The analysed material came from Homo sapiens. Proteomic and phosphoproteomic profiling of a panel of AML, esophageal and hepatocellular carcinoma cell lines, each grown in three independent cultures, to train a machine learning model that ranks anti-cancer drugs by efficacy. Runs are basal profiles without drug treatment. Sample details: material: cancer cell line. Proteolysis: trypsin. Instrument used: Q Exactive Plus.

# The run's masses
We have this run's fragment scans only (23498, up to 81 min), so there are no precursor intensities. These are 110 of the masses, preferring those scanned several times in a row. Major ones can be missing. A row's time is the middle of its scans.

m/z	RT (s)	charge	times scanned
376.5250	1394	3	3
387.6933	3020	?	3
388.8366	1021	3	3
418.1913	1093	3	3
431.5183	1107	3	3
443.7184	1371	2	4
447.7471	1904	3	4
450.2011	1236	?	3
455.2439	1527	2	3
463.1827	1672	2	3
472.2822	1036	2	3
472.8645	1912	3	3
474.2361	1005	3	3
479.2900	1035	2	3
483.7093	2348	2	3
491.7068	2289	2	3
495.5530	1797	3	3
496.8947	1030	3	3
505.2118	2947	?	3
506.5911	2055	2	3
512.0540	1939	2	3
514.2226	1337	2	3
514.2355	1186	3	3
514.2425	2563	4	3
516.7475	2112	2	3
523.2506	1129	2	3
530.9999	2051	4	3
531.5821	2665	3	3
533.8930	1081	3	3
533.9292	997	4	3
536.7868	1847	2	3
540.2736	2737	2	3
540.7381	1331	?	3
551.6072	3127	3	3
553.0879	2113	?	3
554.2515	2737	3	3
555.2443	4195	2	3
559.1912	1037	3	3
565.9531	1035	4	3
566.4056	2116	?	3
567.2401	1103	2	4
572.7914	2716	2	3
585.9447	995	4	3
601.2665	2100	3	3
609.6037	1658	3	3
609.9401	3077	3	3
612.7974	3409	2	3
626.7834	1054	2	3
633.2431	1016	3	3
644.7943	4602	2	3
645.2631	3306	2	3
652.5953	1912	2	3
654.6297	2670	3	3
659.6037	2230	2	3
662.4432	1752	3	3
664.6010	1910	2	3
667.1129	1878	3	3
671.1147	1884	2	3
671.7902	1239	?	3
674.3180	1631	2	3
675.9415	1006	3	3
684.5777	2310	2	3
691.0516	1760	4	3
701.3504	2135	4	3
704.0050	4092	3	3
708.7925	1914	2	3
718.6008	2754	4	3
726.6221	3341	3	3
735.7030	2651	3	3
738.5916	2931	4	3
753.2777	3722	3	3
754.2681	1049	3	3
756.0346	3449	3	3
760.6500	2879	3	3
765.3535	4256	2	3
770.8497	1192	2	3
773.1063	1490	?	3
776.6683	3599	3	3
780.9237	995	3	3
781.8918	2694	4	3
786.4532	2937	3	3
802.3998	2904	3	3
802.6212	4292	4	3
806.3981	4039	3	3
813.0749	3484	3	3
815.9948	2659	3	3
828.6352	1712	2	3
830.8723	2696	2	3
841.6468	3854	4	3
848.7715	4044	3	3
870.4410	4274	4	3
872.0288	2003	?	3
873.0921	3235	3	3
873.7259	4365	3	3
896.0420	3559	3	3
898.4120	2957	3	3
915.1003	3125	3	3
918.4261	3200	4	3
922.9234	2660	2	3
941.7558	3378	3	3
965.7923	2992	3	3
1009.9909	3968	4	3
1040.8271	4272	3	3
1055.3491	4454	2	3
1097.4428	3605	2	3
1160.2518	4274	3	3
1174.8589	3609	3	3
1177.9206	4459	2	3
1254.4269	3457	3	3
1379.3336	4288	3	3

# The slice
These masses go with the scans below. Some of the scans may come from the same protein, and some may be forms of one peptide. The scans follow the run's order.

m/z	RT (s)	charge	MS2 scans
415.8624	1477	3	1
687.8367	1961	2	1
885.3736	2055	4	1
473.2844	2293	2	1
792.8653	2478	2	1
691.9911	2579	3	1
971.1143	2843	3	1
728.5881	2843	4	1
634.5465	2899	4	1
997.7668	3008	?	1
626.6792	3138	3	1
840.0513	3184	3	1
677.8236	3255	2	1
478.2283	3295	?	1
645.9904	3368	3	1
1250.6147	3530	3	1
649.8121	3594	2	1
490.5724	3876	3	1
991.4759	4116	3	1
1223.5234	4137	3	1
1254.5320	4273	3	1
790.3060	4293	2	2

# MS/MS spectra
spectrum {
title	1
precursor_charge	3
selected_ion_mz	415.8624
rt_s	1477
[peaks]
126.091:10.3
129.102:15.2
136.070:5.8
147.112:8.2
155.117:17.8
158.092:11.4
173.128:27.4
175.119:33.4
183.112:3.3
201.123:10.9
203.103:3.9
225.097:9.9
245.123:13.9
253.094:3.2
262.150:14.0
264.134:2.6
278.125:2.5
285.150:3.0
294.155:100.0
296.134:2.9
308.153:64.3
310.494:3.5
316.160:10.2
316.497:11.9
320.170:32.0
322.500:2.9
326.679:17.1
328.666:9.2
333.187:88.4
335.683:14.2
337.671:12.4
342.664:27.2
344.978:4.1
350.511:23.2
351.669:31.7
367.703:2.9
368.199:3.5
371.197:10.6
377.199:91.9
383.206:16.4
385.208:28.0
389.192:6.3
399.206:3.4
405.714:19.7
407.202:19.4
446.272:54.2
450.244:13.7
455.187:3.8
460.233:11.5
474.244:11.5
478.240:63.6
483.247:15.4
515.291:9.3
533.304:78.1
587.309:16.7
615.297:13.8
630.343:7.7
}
Fragment annotation:
ion	m/z
y3	333.19
y5	533.30
b6-H3PO4^2	308.15
b5-H3PO4	478.24
y4	446.27
y1	175.12
b3-H2O	320.17
b7-H3PO4^2	351.67
a2	173.13
y8-H3PO4^2	405.71
b4-H3PO4	407.20
y6-H2O^2	326.68
prec-H3PO4^3	383.21
y6^2	335.68
y2	262.15
y2-NH3	245.12
b6-H3PO4	615.30
y9-H3PO4^2	474.24
y1-NH3	158.09
b2	201.12
y7^2	371.20
y3-NH3	316.16
HS internal	225.10
y5-H2O	515.29
b2-H2O	183.11
b4^2	253.09
AHS internal	296.13
AHS-H2O internal	278.13
Matches: {"SLHS(ph)AHSLASR": "90%", "S(ph)LHSAHSLASR": "10%"}
Source protein: Protein transport protein Sec16A (SEC16A, O15027)

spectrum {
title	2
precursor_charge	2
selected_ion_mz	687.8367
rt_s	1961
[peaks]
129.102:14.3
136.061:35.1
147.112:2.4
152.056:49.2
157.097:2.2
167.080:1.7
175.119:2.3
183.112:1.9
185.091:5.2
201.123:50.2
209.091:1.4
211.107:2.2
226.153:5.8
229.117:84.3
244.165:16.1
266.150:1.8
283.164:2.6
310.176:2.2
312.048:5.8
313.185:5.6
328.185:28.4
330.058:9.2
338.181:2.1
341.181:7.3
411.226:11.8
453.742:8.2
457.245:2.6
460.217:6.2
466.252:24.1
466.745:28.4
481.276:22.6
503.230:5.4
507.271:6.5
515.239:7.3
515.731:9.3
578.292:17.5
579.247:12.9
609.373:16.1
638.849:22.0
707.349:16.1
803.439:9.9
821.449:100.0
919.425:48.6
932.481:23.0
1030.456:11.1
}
Fragment annotation:
ion	m/z
y8-H3PO4	821.45
b2	229.12
a2	201.12
y8	919.43
b3	328.19
y5-H3PO4	481.28
prec-H3PO4^2	638.85
y2	244.17
y6-H3PO4	609.37
y6	707.35
y1-H2O	129.10
y5	579.25
y8-H3PO4^2	411.23
y9-NH3	1030.46
y9-NH3^2	515.73
y9-H2O^2	515.24
PDK internal	341.18
y8^2	460.22
y2-H2O	226.15
y3-H3PO4	313.19
y1	147.11
b3-H2O	310.18
b2-H2O	211.11
Matches: {"DLVQPDKPAS(ph)PK": "99%"}
Source protein: Zinc finger CCCH domain-containing protein 14 (ZC3H14, Q6PJT7)

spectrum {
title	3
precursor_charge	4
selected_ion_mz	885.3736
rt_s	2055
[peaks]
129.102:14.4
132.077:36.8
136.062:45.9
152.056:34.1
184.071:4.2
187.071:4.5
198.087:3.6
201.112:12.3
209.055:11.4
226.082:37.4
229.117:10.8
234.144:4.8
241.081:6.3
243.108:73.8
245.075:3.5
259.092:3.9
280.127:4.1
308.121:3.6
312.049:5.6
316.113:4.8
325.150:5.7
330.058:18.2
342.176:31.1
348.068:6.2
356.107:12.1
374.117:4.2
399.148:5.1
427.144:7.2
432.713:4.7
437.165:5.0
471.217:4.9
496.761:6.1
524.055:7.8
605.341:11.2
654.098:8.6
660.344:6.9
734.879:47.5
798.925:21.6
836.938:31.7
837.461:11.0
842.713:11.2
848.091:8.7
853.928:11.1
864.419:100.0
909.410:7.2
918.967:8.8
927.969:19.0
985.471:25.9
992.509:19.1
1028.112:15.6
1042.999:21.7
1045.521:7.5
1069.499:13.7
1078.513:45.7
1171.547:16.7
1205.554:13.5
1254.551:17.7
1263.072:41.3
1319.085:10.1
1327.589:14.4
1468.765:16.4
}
Fragment annotation:
ion	m/z
y8	864.42
b2	243.11
y13^2	734.88
y19^2	1078.51
b2-NH3	226.08
b3	342.18
y18^2	1043.00
y14^2	798.93
y9	992.51
y16^2	927.97
y21^2	1171.55
y1-H2O	129.10
y19-H2O^2	1069.50
EED-H2O internal	356.11
PEIHK internal	605.34
VE internal	229.12
y16-H2O^2	918.97
EE-H2O internal	241.08
y9^2	496.76
b3-NH3	325.15
b4	471.22
EDA internal	316.11
y2	234.14
y8^2	432.71
DA internal	187.07
EED internal	374.12
EE internal	259.09
ED internal	245.08
Matches: {"NQVEEDAEDS(ph)GEADDEEKPEIHKPGQNSFSK": "90%"}
Source protein: WD repeat and HMG-box DNA-binding protein 1 (WDHD1, O75717)

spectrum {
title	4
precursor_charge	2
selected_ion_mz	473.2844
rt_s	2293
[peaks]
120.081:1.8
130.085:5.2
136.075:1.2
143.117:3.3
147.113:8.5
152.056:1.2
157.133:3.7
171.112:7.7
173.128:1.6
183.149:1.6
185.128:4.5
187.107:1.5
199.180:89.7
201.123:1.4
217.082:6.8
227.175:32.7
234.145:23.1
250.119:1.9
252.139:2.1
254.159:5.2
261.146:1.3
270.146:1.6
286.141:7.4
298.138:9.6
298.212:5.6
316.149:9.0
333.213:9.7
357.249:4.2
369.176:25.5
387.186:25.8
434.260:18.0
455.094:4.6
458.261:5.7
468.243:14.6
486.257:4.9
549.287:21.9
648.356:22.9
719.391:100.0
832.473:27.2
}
Fragment annotation: -
Matches: none found

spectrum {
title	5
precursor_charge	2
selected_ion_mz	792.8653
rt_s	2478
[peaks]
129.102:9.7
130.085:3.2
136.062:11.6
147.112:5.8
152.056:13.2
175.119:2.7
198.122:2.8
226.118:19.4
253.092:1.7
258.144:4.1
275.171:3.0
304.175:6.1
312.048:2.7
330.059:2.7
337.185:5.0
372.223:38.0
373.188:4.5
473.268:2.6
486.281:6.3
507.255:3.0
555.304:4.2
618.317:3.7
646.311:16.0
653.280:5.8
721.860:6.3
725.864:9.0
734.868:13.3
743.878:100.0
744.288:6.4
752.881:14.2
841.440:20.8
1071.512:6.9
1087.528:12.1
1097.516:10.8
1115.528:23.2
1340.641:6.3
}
Fragment annotation:
ion	m/z
prec-H3PO4^2	743.88
y3	372.22
b10-H3PO4	1115.53
y8	841.44
PQ internal	226.12
b5-H3PO4	646.31
y10-NH3	1097.52
y1-H2O	129.10
b5	744.29
b12-H3PO4	1340.64
b4-H3PO4	486.28
b2	304.18
y1	147.11
y2-NH3	258.14
y1-NH3	130.09
y2	275.17
PQ-CO internal	198.12
y4	473.27
Matches: {"RFS(ph)LC(cam)PPSSTPQK": "99%"}
Source protein: Oxysterol-binding protein-related protein 5 (OSBPL5, Q9H0X9)

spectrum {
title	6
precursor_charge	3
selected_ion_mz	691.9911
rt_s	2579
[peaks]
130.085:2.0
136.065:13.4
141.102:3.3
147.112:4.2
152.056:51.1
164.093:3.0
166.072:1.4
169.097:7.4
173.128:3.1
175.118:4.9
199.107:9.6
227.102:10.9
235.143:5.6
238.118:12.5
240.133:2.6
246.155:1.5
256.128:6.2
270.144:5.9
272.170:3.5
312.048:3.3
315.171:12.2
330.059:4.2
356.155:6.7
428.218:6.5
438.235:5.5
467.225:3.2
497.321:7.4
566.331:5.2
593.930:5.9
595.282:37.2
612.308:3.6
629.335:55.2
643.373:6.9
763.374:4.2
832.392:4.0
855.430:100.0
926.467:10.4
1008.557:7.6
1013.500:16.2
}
Fragment annotation:
ion	m/z
y8	855.43
y6	629.34
b7-H3PO4	595.28
y10	1013.50
PAS-H2O internal	238.12
y6^2	315.17
PE internal	227.10
y9	926.47
PE-CO internal	199.11
PA internal	169.10
b4-H3PO4	356.16
y8^2	428.22
PAS internal	256.13
y1	175.12
b9-H3PO4	763.37
y6-NH3	612.31
PA-CO internal	141.10
PAA internal	240.13
y2	246.16
Matches: {"AQSS(ph)PAAPASLSAPEPASQAR": "65%", "AQS(ph)SPAAPASLSAPEPASQAR": "20%"}
Source protein: Histone deacetylase 7 (HDAC7, Q8WUI4)

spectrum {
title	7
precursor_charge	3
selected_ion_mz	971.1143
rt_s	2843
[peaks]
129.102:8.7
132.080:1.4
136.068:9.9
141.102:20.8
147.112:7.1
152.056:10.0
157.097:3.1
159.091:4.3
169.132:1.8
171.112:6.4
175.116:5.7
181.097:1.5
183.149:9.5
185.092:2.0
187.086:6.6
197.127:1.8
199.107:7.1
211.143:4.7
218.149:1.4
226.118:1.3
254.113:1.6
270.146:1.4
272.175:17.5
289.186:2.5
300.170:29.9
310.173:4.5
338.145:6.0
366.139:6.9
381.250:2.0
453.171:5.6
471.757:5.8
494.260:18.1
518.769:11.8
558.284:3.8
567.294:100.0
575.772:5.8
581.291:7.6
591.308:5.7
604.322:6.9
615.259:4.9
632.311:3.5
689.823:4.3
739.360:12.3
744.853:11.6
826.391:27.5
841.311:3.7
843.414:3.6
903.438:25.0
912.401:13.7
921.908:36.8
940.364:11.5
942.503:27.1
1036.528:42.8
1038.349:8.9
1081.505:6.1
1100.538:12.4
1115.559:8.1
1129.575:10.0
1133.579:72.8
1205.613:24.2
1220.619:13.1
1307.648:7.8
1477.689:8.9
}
Fragment annotation:
ion	m/z
y11^2	567.29
y11	1133.58
y10	1036.53
b2	300.17
y8	826.39
y4	494.26
a2	272.18
y12	1220.62
y7	739.36
y10^2	518.77
PL-CO internal	183.15
y1-H2O	129.10
y11-H2O	1115.56
y13	1307.65
y5	581.29
y3^2	199.11
y1	147.11
b10-H3PO4^2	575.77
PL internal	211.14
y2	310.17
b12-H3PO4^2	689.82
imm W	159.09
y11-H2O^2	558.28
b7	843.41
b11-H3PO4^2	632.31
SP-CO internal	157.10
SP internal	185.09
Matches: {"LWYTAAHHTS(ph)LDQSSPPLSGTSPSYK": "85%", "LWYTAAHHT(ph)SLDQSSPPLSGTSPSYK": "10%"}
Source protein: Histone deacetylase 9 (HDAC9, Q9UKV0)

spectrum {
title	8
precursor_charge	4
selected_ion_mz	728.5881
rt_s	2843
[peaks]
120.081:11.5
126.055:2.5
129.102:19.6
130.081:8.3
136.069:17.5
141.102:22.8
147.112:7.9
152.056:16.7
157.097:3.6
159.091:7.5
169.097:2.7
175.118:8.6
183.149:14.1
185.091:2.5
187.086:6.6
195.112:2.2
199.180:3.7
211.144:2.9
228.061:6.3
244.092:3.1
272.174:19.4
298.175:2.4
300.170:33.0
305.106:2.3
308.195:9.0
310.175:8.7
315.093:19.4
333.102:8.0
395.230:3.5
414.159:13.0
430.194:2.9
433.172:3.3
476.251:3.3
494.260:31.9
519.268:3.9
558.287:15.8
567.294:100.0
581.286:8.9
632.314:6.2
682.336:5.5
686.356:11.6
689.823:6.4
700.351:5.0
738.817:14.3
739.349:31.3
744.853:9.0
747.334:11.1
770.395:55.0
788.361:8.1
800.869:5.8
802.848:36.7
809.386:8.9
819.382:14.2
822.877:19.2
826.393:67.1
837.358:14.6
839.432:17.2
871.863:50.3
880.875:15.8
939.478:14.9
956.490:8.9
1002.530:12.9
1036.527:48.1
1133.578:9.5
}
Fragment annotation:
ion	m/z
y11^2	567.29
y8	826.39
y10	1036.53
b13^2	802.85
b2	300.17
y4	494.26
y1-H2O	129.10
a2	272.17
b15-H2O^2	880.88
y11-H2O^2	558.29
y9	939.48
b14-H2O^2	837.36
b12^2	738.82
PL-CO internal	183.15
y11	1133.58
PPL internal	308.20
y5	581.29
y2	310.18
y1	147.11
imm W	159.09
b12-H3PO4^2	689.82
b11-H3PO4^2	632.31
y6	682.34
SP-CO internal	157.10
SPPL internal	395.23
y4-H2O	476.25
DQ internal	244.09
PL internal	211.14
SP internal	185.09
PLS internal	298.18
PP internal	195.11
Matches: {"LWYTAAHHTS(ph)LDQSSPPLSGTSPSYK": "40%", "LWYT(ph)AAHHTSLDQSSPPLSGTSPSYK": "30%", "LWYTAAHHT(ph)SLDQSSPPLSGTSPSYK": "25%"}
Source protein: Histone deacetylase 9 (HDAC9, Q9UKV0)

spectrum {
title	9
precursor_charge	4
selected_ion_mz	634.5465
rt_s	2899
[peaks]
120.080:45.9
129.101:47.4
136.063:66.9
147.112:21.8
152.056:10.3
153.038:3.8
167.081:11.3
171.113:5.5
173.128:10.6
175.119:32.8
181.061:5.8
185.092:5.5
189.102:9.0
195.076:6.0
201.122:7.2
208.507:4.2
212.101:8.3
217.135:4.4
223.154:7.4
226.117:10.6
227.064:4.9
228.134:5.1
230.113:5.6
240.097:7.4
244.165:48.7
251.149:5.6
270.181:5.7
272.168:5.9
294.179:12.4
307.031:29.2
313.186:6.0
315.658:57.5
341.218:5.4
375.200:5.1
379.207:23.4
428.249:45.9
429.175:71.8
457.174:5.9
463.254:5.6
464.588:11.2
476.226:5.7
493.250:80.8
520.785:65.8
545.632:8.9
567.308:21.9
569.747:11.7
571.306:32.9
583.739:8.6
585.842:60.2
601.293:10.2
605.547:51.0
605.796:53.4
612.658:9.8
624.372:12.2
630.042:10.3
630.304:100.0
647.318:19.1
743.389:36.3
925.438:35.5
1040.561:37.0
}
Fragment annotation:
ion	m/z
y5	630.30
y4	493.25
y9^2	520.79
y5^2	315.66
imm F	120.08
y9	1040.56
y6	743.39
y10^2	571.31
y1	175.12
y3	379.21
PS-H2O internal	167.08
y12^3	464.59
SL-CO internal	173.13
prec-H2O^4	630.04
y14^3	545.63
HI-CO internal	223.15
b2-H2O	240.10
SL internal	201.12
y4-NH3	476.23
HI internal	251.15
a2	230.11
y8-H2O^2	463.25
PS internal	185.09
Matches: {"QES(ph)FEAEKDHITPSLLHNGFR": "85%", "QESFEAEKDHIT(ph)PSLLHNGFR": "5%"}
Source protein: Zinc finger protein 592 (ZNF592, Q92610)

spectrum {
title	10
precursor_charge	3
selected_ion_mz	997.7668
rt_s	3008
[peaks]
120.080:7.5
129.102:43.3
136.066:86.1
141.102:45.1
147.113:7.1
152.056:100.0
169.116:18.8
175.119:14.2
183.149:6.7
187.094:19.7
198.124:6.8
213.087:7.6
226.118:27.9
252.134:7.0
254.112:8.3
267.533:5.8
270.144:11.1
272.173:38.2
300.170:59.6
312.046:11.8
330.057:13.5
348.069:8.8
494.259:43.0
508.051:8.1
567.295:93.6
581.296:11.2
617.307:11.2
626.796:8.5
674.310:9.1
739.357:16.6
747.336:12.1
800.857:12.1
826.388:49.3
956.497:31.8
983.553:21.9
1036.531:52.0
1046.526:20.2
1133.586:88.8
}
Fragment annotation:
ion	m/z
y11^2	567.30
y11	1133.59
b2	300.17
y10	1036.53
y8	826.39
y1-H2O	129.10
y4	494.26
a2	272.17
y7	739.36
b5-H2O	617.31
y5	581.30
y1	147.11
Matches: {"LWYTAAHHTS(ph)LDQSS(ph)PPLSGTSPSYK": "15%", "LWYT(ph)AAHHTSLDQSS(ph)PPLSGTSPSYK": "15%", "LWYTAAHHTSLDQS(ph)S(ph)PPLSGTSPSYK": "15%", "LWYTAAHHT(ph)SLDQSS(ph)PPLSGTSPSYK": "10%"}
Source protein: Histone deacetylase 9 (HDAC9, Q9UKV0), if the peptide is right

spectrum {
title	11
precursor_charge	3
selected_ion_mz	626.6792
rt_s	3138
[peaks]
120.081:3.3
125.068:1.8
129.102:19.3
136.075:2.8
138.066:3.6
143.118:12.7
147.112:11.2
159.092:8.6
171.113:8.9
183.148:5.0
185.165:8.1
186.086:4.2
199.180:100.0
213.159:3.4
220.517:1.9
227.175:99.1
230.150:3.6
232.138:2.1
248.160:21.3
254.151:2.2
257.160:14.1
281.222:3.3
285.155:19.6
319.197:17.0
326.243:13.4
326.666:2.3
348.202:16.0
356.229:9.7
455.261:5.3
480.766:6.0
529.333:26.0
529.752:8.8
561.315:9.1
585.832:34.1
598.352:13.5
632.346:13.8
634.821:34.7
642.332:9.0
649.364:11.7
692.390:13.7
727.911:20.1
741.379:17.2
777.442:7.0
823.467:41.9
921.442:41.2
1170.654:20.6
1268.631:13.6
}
Fragment annotation:
ion	m/z
a2	199.18
b2	227.18
y8-H3PO4	823.47
y8	921.44
y11^2	634.82
y11-H3PO4^2	585.83
y5	529.33
y2	248.16
y11-H3PO4	1170.65
y15-H3PO4^2	727.91
VAGG internal	285.16
y1-H2O	129.10
y14^2	741.38
y3	319.20
PLH internal	348.20
y14-H3PO4^2	692.39
y11	1268.63
y6-H3PO4	598.35
b3	326.24
VA-CO internal	143.12
y1	147.11
VA internal	171.11
y9^2	529.75
LV-CO internal	185.17
y16-H3PO4^2	777.44
y9-H3PO4^2	480.77
AGG internal	186.09
y2-H2O	230.15
LV internal	213.16
GVP internal	254.15
Matches: {"LLVAGGVPLHPQS(ph)PLATK": "99%"}
Source protein: Histone deacetylase 9 (HDAC9, Q9UKV0)

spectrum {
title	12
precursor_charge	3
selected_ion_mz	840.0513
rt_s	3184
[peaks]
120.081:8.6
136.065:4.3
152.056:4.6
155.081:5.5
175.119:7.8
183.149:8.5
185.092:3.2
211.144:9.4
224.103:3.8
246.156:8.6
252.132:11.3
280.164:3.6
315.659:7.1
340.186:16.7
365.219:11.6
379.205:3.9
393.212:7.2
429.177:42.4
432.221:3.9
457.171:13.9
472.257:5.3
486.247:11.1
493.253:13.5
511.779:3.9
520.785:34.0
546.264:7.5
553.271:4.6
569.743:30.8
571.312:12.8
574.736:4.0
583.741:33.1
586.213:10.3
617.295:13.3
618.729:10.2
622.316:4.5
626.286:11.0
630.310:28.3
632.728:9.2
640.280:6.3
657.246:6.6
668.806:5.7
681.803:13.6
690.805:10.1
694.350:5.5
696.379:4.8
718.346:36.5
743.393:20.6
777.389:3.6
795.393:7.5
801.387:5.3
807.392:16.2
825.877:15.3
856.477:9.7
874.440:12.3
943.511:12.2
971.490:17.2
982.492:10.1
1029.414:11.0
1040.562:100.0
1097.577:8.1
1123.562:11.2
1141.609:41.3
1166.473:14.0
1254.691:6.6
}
Compared with scan 9, the neutral mass is about 17.02 Da lighter. The peaks in common include scan 9's y3, y4, y5, y5^2, y6, y9, y9^2 and y10^2.
Fragment annotation:
ion	m/z
y9	1040.56
y10	1141.61
y9^2	520.79
b10-H3PO4^2	583.74
y5	630.31
y6	743.39
prec-H3PO4^3	807.39
b10-H3PO4	1166.47
b4-H3PO4	457.17
y4	493.25
y10^2	571.31
y8	943.51
b9-H3PO4	1029.41
b5-H3PO4	586.21
b12-H3PO4^2	690.81
y17^2	982.49
y7	856.48
b10^2	632.73
imm F	120.08
y1	175.12
y5^2	315.66
b6-H3PO4	657.25
y11	1254.69
b11-H3PO4^2	640.28
y8^2	472.26
y12^2	696.38
y3	379.21
y9-H2O^2	511.78
PS internal	185.09
Matches: {"(pyro)-QES(ph)FEAEKDHITPSLLHNGFR": "99%"}
Source protein: Zinc finger protein 592 (ZNF592, Q92610)

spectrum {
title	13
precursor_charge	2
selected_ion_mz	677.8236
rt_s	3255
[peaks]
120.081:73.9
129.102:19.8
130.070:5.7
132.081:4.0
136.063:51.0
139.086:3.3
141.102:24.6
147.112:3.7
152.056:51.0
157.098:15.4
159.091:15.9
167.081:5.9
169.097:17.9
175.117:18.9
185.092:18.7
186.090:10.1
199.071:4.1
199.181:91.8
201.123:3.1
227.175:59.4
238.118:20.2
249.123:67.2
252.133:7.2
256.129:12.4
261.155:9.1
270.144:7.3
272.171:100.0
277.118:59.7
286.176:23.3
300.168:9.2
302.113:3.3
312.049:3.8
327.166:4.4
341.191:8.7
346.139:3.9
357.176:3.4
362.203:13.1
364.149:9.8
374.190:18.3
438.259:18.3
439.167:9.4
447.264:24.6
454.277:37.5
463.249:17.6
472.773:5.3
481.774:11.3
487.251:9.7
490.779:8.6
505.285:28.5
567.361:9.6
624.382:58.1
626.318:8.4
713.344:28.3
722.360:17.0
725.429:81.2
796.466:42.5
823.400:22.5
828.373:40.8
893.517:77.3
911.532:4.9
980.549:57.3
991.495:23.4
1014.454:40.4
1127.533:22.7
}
Fragment annotation:
ion	m/z
y2	272.17
IL-CO internal	199.18
y7-H3PO4	725.43
y9-H3PO4	893.52
imm F	120.08
a2	249.12
b2	277.12
IL internal	227.18
y6-H3PO4	624.38
y10-H3PO4	980.55
y8-H3PO4	796.47
y4-H3PO4	454.28
PA-CO internal	141.10
y9-H3PO4^2	447.26
y9	991.50
y7	823.40
SPA-H2O internal	238.12
y1	175.12
SP internal	185.09
PA internal	169.10
y6	722.36
SP-CO internal	157.10
SPA internal	256.13
b3	364.15
y9-H2O^2	487.25
y5-H3PO4	567.36
y3	439.17
y3-H3PO4	341.19
y10-H3PO4^2	490.78
PAT internal	270.14
PAT-H2O internal	252.13
SP-H2O internal	167.08
PATG internal	327.17
b3-H2O	346.14
SPAT internal	357.18
Matches: {"FESPATGILS(ph)PR": "99%"}
Source protein: E3 SUMO-protein ligase RanBP2 (RANBP2, P49792)

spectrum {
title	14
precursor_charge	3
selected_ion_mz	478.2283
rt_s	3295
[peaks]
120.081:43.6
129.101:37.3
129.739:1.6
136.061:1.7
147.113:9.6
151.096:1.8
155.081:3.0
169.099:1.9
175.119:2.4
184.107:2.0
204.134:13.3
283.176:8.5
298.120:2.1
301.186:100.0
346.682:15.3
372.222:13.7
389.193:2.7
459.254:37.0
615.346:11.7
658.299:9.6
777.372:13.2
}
Fragment annotation:
ion	m/z
y3	301.19
imm F	120.08
y1-H2O	129.10
y5	459.25
y4	372.22
y2	204.13
b7-H3PO4	777.37
y7	615.35
y1	147.11
y3-H2O	283.18
PG internal	155.08
b7-H3PO4^2	389.19
y3^2	151.10
Matches: {"FKMPS(ph)FGVSAPGK": "99%"}
Source protein: Protein AHNAK2 (AHNAK2, Q8IVF2)

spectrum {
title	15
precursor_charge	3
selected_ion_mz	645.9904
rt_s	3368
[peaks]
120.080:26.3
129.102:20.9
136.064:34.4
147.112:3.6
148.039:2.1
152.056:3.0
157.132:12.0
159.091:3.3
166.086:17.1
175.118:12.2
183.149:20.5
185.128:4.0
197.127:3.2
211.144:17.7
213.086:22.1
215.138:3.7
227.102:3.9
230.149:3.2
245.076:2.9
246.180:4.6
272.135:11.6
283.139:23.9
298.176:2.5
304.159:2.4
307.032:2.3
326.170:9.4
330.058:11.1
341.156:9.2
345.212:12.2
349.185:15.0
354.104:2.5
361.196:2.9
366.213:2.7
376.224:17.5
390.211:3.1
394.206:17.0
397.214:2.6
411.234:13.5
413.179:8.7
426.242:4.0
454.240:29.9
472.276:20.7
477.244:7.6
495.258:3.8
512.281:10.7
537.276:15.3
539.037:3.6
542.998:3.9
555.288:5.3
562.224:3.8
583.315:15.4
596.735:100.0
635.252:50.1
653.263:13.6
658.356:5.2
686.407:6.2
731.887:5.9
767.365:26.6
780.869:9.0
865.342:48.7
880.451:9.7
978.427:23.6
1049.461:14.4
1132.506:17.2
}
Fragment annotation:
ion	m/z
b5-H2O	635.25
b7	865.34
b4-H3PO4	454.24
b7-H3PO4	767.37
imm F	120.08
PGQ internal	283.14
b8	978.43
PD internal	213.09
PL-CO internal	183.15
PL internal	211.14
y3	376.22
b10-H2O	1132.51
y1	166.09
b9	1049.46
b5	653.26
KPGQ internal	411.23
IA-CO internal	157.13
b2	272.14
b8-H3PO4	880.45
PDI internal	326.17
b3-H3PO4	341.16
b14^2	780.87
b14-H3PO4^2	731.89
b5-H3PO4	555.29
y6	658.36
IA internal	185.13
IT internal	215.14
IT-H2O internal	197.13
TK internal	230.15
Matches: {"RDS(ph)ITPDIATKPGQPLF": "98%"}
Source protein: Zinc finger protein 800 (ZNF800, Q2TB10)

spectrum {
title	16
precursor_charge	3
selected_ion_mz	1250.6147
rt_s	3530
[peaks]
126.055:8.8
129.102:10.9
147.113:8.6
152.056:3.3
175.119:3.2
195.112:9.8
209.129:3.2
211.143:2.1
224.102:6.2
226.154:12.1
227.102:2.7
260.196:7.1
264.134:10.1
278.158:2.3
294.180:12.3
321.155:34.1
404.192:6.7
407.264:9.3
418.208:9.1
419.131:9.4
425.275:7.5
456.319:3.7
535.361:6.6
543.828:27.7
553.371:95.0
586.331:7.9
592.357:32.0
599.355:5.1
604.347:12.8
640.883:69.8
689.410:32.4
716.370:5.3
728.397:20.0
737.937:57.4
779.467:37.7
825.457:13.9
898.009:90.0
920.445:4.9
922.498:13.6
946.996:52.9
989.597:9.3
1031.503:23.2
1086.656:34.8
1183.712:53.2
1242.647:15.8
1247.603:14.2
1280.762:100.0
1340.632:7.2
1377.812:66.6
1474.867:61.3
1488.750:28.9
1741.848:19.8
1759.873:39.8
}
Fragment annotation:
ion	m/z
y12	1280.76
y5	553.37
y18-H3PO4^2	898.01
y12^2	640.88
y13	1377.81
y14	1474.87
y14^2	737.94
y11	1183.71
y18^2	947.00
b17-H3PO4	1759.87
y7	779.47
y10	1086.66
y13^2	689.41
y11^2	592.36
b14	1488.75
y10^2	543.83
b11	1247.60
b5	604.35
PPV internal	294.18
b2	226.15
y1-H2O	129.10
PP internal	195.11
PPGS(ph) internal	419.13
PPVL internal	407.26
y9	989.60
y1	147.11
b5-H2O	586.33
y2	260.20
PPPPPL internal	599.36
y4	456.32
b2-NH3	209.13
PE internal	227.10
PL internal	211.14
Matches: {"KPSKYPLC(cam)SADAAVS(ph)TTPPGS(ph)PPPPPPLPEPPVLK": "45%", "KPSKYPLC(cam)SADAAVSTT(ph)PPGS(ph)PPPPPPLPEPPVLK": "30%", "KPSKYPLC(cam)SADAAVST(ph)TPPGS(ph)PPPPPPLPEPPVLK": "15%"}
Source protein: Death-inducer obliterator 1 (DIDO1, Q9BTC0)

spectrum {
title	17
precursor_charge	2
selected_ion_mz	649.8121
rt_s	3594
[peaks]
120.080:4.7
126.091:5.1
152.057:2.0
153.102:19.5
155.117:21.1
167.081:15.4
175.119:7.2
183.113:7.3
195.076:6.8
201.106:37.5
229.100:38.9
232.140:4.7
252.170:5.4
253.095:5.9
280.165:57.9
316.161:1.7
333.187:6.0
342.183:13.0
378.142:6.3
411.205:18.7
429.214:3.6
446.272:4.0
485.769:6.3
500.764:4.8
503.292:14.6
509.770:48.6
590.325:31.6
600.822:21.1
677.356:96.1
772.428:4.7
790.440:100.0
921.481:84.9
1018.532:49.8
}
Fragment annotation:
ion	m/z
y8	790.44
y7	677.36
y9	921.48
b3-H3PO4	280.17
y10	1018.53
y10^2	509.77
PM internal	229.10
PM-CO internal	201.11
y6	590.33
prec-H3PO4^2	600.82
b4-H3PO4	411.21
y5	503.29
LPM internal	342.18
b2-H3PO4	183.11
y1	175.12
b3	378.14
y3	333.19
a2	253.10
y10-H2O^2	500.76
y8-H2O	772.43
y2	232.14
y4	446.27
PMLS internal	429.21
y3-NH3	316.16
Matches: {"S(ph)LPMLSSGLTGR": "99%"}
Source protein: Bromo adjacent homology domain-containing 1 protein (BAHD1, Q8TBE0)

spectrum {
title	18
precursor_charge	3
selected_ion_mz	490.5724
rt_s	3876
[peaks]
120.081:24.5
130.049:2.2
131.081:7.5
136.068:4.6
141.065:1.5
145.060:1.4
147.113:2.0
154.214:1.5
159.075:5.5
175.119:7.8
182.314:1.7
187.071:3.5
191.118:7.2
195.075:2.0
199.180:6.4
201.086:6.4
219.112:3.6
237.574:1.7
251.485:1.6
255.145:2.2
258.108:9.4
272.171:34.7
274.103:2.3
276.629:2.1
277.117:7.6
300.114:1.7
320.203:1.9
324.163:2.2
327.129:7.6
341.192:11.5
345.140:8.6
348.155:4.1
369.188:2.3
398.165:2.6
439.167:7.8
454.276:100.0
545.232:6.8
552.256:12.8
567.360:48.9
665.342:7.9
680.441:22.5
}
Fragment annotation: -
Matches: unidentified

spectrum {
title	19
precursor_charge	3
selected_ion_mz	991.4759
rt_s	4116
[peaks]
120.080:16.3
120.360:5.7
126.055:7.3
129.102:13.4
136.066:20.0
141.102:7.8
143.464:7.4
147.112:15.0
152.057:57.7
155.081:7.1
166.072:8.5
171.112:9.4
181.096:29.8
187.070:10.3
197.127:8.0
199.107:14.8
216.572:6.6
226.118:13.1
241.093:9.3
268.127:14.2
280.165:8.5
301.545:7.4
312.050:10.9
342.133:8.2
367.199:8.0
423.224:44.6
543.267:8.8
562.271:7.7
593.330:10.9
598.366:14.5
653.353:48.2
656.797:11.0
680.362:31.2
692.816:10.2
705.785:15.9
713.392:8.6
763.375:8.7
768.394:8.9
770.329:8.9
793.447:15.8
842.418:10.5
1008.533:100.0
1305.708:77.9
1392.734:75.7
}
Fragment annotation:
ion	m/z
y9	1008.53
y12	1305.71
y13	1392.73
y12^2	653.35
y3	423.22
y6	680.36
PT-H2O internal	181.10
imm F	120.08
b13^2	705.79
y7	793.45
y1	147.11
PT internal	199.11
y1-H2O	129.10
b13-H3PO4^2	656.80
y5	593.33
DA internal	187.07
AV internal	171.11
b3-H3PO4	241.09
b8-H3PO4	770.33
Matches: {"NGS(ph)TEALDKLDADAVSPTVSQLSAVFEK": "60%", "NGST(ph)EALDKLDADAVSPTVSQLSAVFEK": "25%"}
Source protein: Neurabin-2 (PPP1R9B, Q96SB3)

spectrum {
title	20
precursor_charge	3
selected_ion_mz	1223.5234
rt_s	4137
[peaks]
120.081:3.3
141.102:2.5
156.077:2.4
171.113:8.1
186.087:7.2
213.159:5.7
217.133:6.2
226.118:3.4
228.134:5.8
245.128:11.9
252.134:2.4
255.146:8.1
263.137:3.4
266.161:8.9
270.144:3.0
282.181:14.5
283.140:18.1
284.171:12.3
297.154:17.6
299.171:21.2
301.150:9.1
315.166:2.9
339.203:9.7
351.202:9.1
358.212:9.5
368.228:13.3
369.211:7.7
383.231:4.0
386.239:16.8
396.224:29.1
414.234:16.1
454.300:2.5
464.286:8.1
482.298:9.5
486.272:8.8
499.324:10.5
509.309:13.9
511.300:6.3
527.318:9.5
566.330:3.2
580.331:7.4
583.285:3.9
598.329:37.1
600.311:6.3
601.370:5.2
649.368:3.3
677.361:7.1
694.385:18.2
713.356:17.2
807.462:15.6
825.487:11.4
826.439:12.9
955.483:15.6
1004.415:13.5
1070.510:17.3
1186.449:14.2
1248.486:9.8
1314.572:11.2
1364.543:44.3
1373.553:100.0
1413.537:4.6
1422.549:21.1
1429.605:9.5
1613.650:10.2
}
Fragment annotation:
ion	m/z
y23-H3PO4^2	1373.55
y5	598.33
b5-H2O	396.22
LGQ internal	299.17
y23^2	1422.55
b8-H2O	694.39
b4-H2O	297.15
y9	1070.51
y6	713.36
a5	386.24
b5	414.23
y8	955.48
b6-H2O	509.31
y7	826.44
y2	284.17
PF internal	245.13
b9	825.49
y11	1314.57
a6	499.32
y14-H3PO4	1613.65
QIP internal	339.20
IPF internal	358.21
b6	527.32
y12	1429.61
GGSV internal	301.15
y2-H2O	266.16
QIPF internal	486.27
b2	171.11
GQ internal	186.09
y4	511.30
PFLQN internal	600.31
PF-CO internal	217.13
b3	228.13
VL internal	213.16
y23-H2O^2	1413.54
imm F	120.08
b7-H2O	566.33
b4	315.17
Matches: {"LGGSVLGQIPFLQNC(cam)EDEDS(ph)DEDDELDSVQHK": "99%"}
Source protein: Striatin-4 (STRN4, Q9NRL3)

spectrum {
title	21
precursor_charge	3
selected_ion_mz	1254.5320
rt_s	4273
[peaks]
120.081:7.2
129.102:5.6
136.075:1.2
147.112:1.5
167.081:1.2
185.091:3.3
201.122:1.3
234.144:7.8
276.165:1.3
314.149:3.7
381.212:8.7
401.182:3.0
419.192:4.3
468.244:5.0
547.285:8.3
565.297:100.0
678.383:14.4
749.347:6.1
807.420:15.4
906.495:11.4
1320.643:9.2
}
Fragment annotation:
ion	m/z
y5	565.30
y7	807.42
y6	678.38
y8	906.50
y12	1320.64
y3	381.21
y5-H2O	547.29
y2	234.14
imm F	120.08
b6	749.35
y1-H2O	129.10
y4	468.24
PSFS internal	419.19
PS internal	185.09
y1	147.11
a2	201.12
PS-H2O internal	167.08
imm Y	136.08
Matches: {"VEKDYNDLFDGDDMS(ph)NAGDFLNDNAVEIPSFSK": "90%"}
Source protein: WD repeat and HMG-box DNA-binding protein 1 (WDHD1, O75717)

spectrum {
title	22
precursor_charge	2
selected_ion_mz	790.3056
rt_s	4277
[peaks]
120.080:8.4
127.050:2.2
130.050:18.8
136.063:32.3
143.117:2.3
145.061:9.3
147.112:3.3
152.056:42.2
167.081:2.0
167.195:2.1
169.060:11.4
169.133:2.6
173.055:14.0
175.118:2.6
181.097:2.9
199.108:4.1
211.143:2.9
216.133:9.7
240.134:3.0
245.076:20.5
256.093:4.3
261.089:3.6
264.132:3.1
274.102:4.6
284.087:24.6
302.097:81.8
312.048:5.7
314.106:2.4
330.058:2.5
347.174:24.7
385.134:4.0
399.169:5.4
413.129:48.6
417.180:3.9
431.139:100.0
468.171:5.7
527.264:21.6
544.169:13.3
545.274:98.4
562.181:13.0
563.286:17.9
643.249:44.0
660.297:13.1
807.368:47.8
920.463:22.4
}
Fragment annotation:
ion	m/z
b4	431.14
y5-H3PO4	545.27
b3	302.10
b4-H2O	413.13
y7-H3PO4	807.37
y5	643.25
y3-H3PO4	347.17
b3-H2O	284.09
DE internal	245.08
b1	130.05
GD internal	173.06
b5-H2O	544.17
y6-H3PO4	660.30
b5	562.18
b2-H2O	169.06
y2-H3PO4	216.13
GD-CO internal	145.06
imm F	120.08
a3	274.10
PT internal	199.11
EM internal	261.09
y1	147.11
PT-H2O internal	181.10
y2	314.11
Matches: {"(ac)-SGDEMIFDPTMS(ph)K": "98%"}
Source protein: Eukaryotic translation initiation factor 2 subunit 2 (EIF2S2, P20042)

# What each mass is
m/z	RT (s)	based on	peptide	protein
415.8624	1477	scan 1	SLHS(ph)AHSLASR (site uncertain)	SEC16A
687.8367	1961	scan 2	DLVQPDKPAS(ph)PK	ZC3H14
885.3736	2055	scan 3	NQVEEDAEDS(ph)GEADDEEKPEIHKPGQNSFSK	WDHD1
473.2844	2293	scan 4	no label	-
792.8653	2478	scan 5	RFS(ph)LC(cam)PPSSTPQK	OSBPL5
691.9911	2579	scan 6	AQSS(ph)PAAPASLSAPEPASQAR (site uncertain)	HDAC7
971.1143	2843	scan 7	LWYTAAHHTS(ph)LDQSSPPLSGTSPSYK (site uncertain)	HDAC9
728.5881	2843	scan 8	LWYTAAHHTS(ph)LDQSSPPLSGTSPSYK (site uncertain)	HDAC9
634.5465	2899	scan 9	QES(ph)FEAEKDHITPSLLHNGFR (site uncertain)	ZNF592
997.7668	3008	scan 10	LWYTAAHHTS(ph)LDQSS(ph)PPLSGTSPSYK (only a guess)	HDAC9, if the peptide is right
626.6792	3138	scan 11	LLVAGGVPLHPQS(ph)PLATK	HDAC9
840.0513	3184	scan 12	(pyro)-QES(ph)FEAEKDHITPSLLHNGFR	ZNF592
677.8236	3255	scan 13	FESPATGILS(ph)PR	RANBP2
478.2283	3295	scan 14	FKMPS(ph)FGVSAPGK	AHNAK2
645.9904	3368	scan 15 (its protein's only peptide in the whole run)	RDS(ph)ITPDIATKPGQPLF	ZNF800 (rests on one peptide)
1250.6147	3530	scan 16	KPSKYPLC(cam)SADAAVS(ph)TTPPGS(ph)PPPPPPLPEPPVLK (site uncertain)	DIDO1
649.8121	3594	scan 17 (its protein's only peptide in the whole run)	S(ph)LPMLSSGLTGR	BAHD1 (rests on one peptide)
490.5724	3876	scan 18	no label	-
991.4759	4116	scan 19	NGS(ph)TEALDKLDADAVSPTVSQLSAVFEK (site uncertain)	PPP1R9B
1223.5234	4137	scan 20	LGGSVLGQIPFLQNC(cam)EDEDS(ph)DEDDELDSVQHK	STRN4
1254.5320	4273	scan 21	VEKDYNDLFDGDDMS(ph)NAGDFLNDNAVEIPSFSK	WDHD1
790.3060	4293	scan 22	(ac)-SGDEMIFDPTMS(ph)K	EIF2S2

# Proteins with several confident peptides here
- Scans 3 and 21: 2 peptides of WD repeat and HMG-box DNA-binding protein 1 (WDHD1, O75717). These scans cover residues 319-351 and 859-889 of its 1129 residues.
- Scans 7, 8 and 11: 2 peptides of Histone deacetylase 9 (HDAC9, Q9UKV0). These scans cover residues 175-200 and 410-427 of its 1011 residues. Scan 10 may belong here too.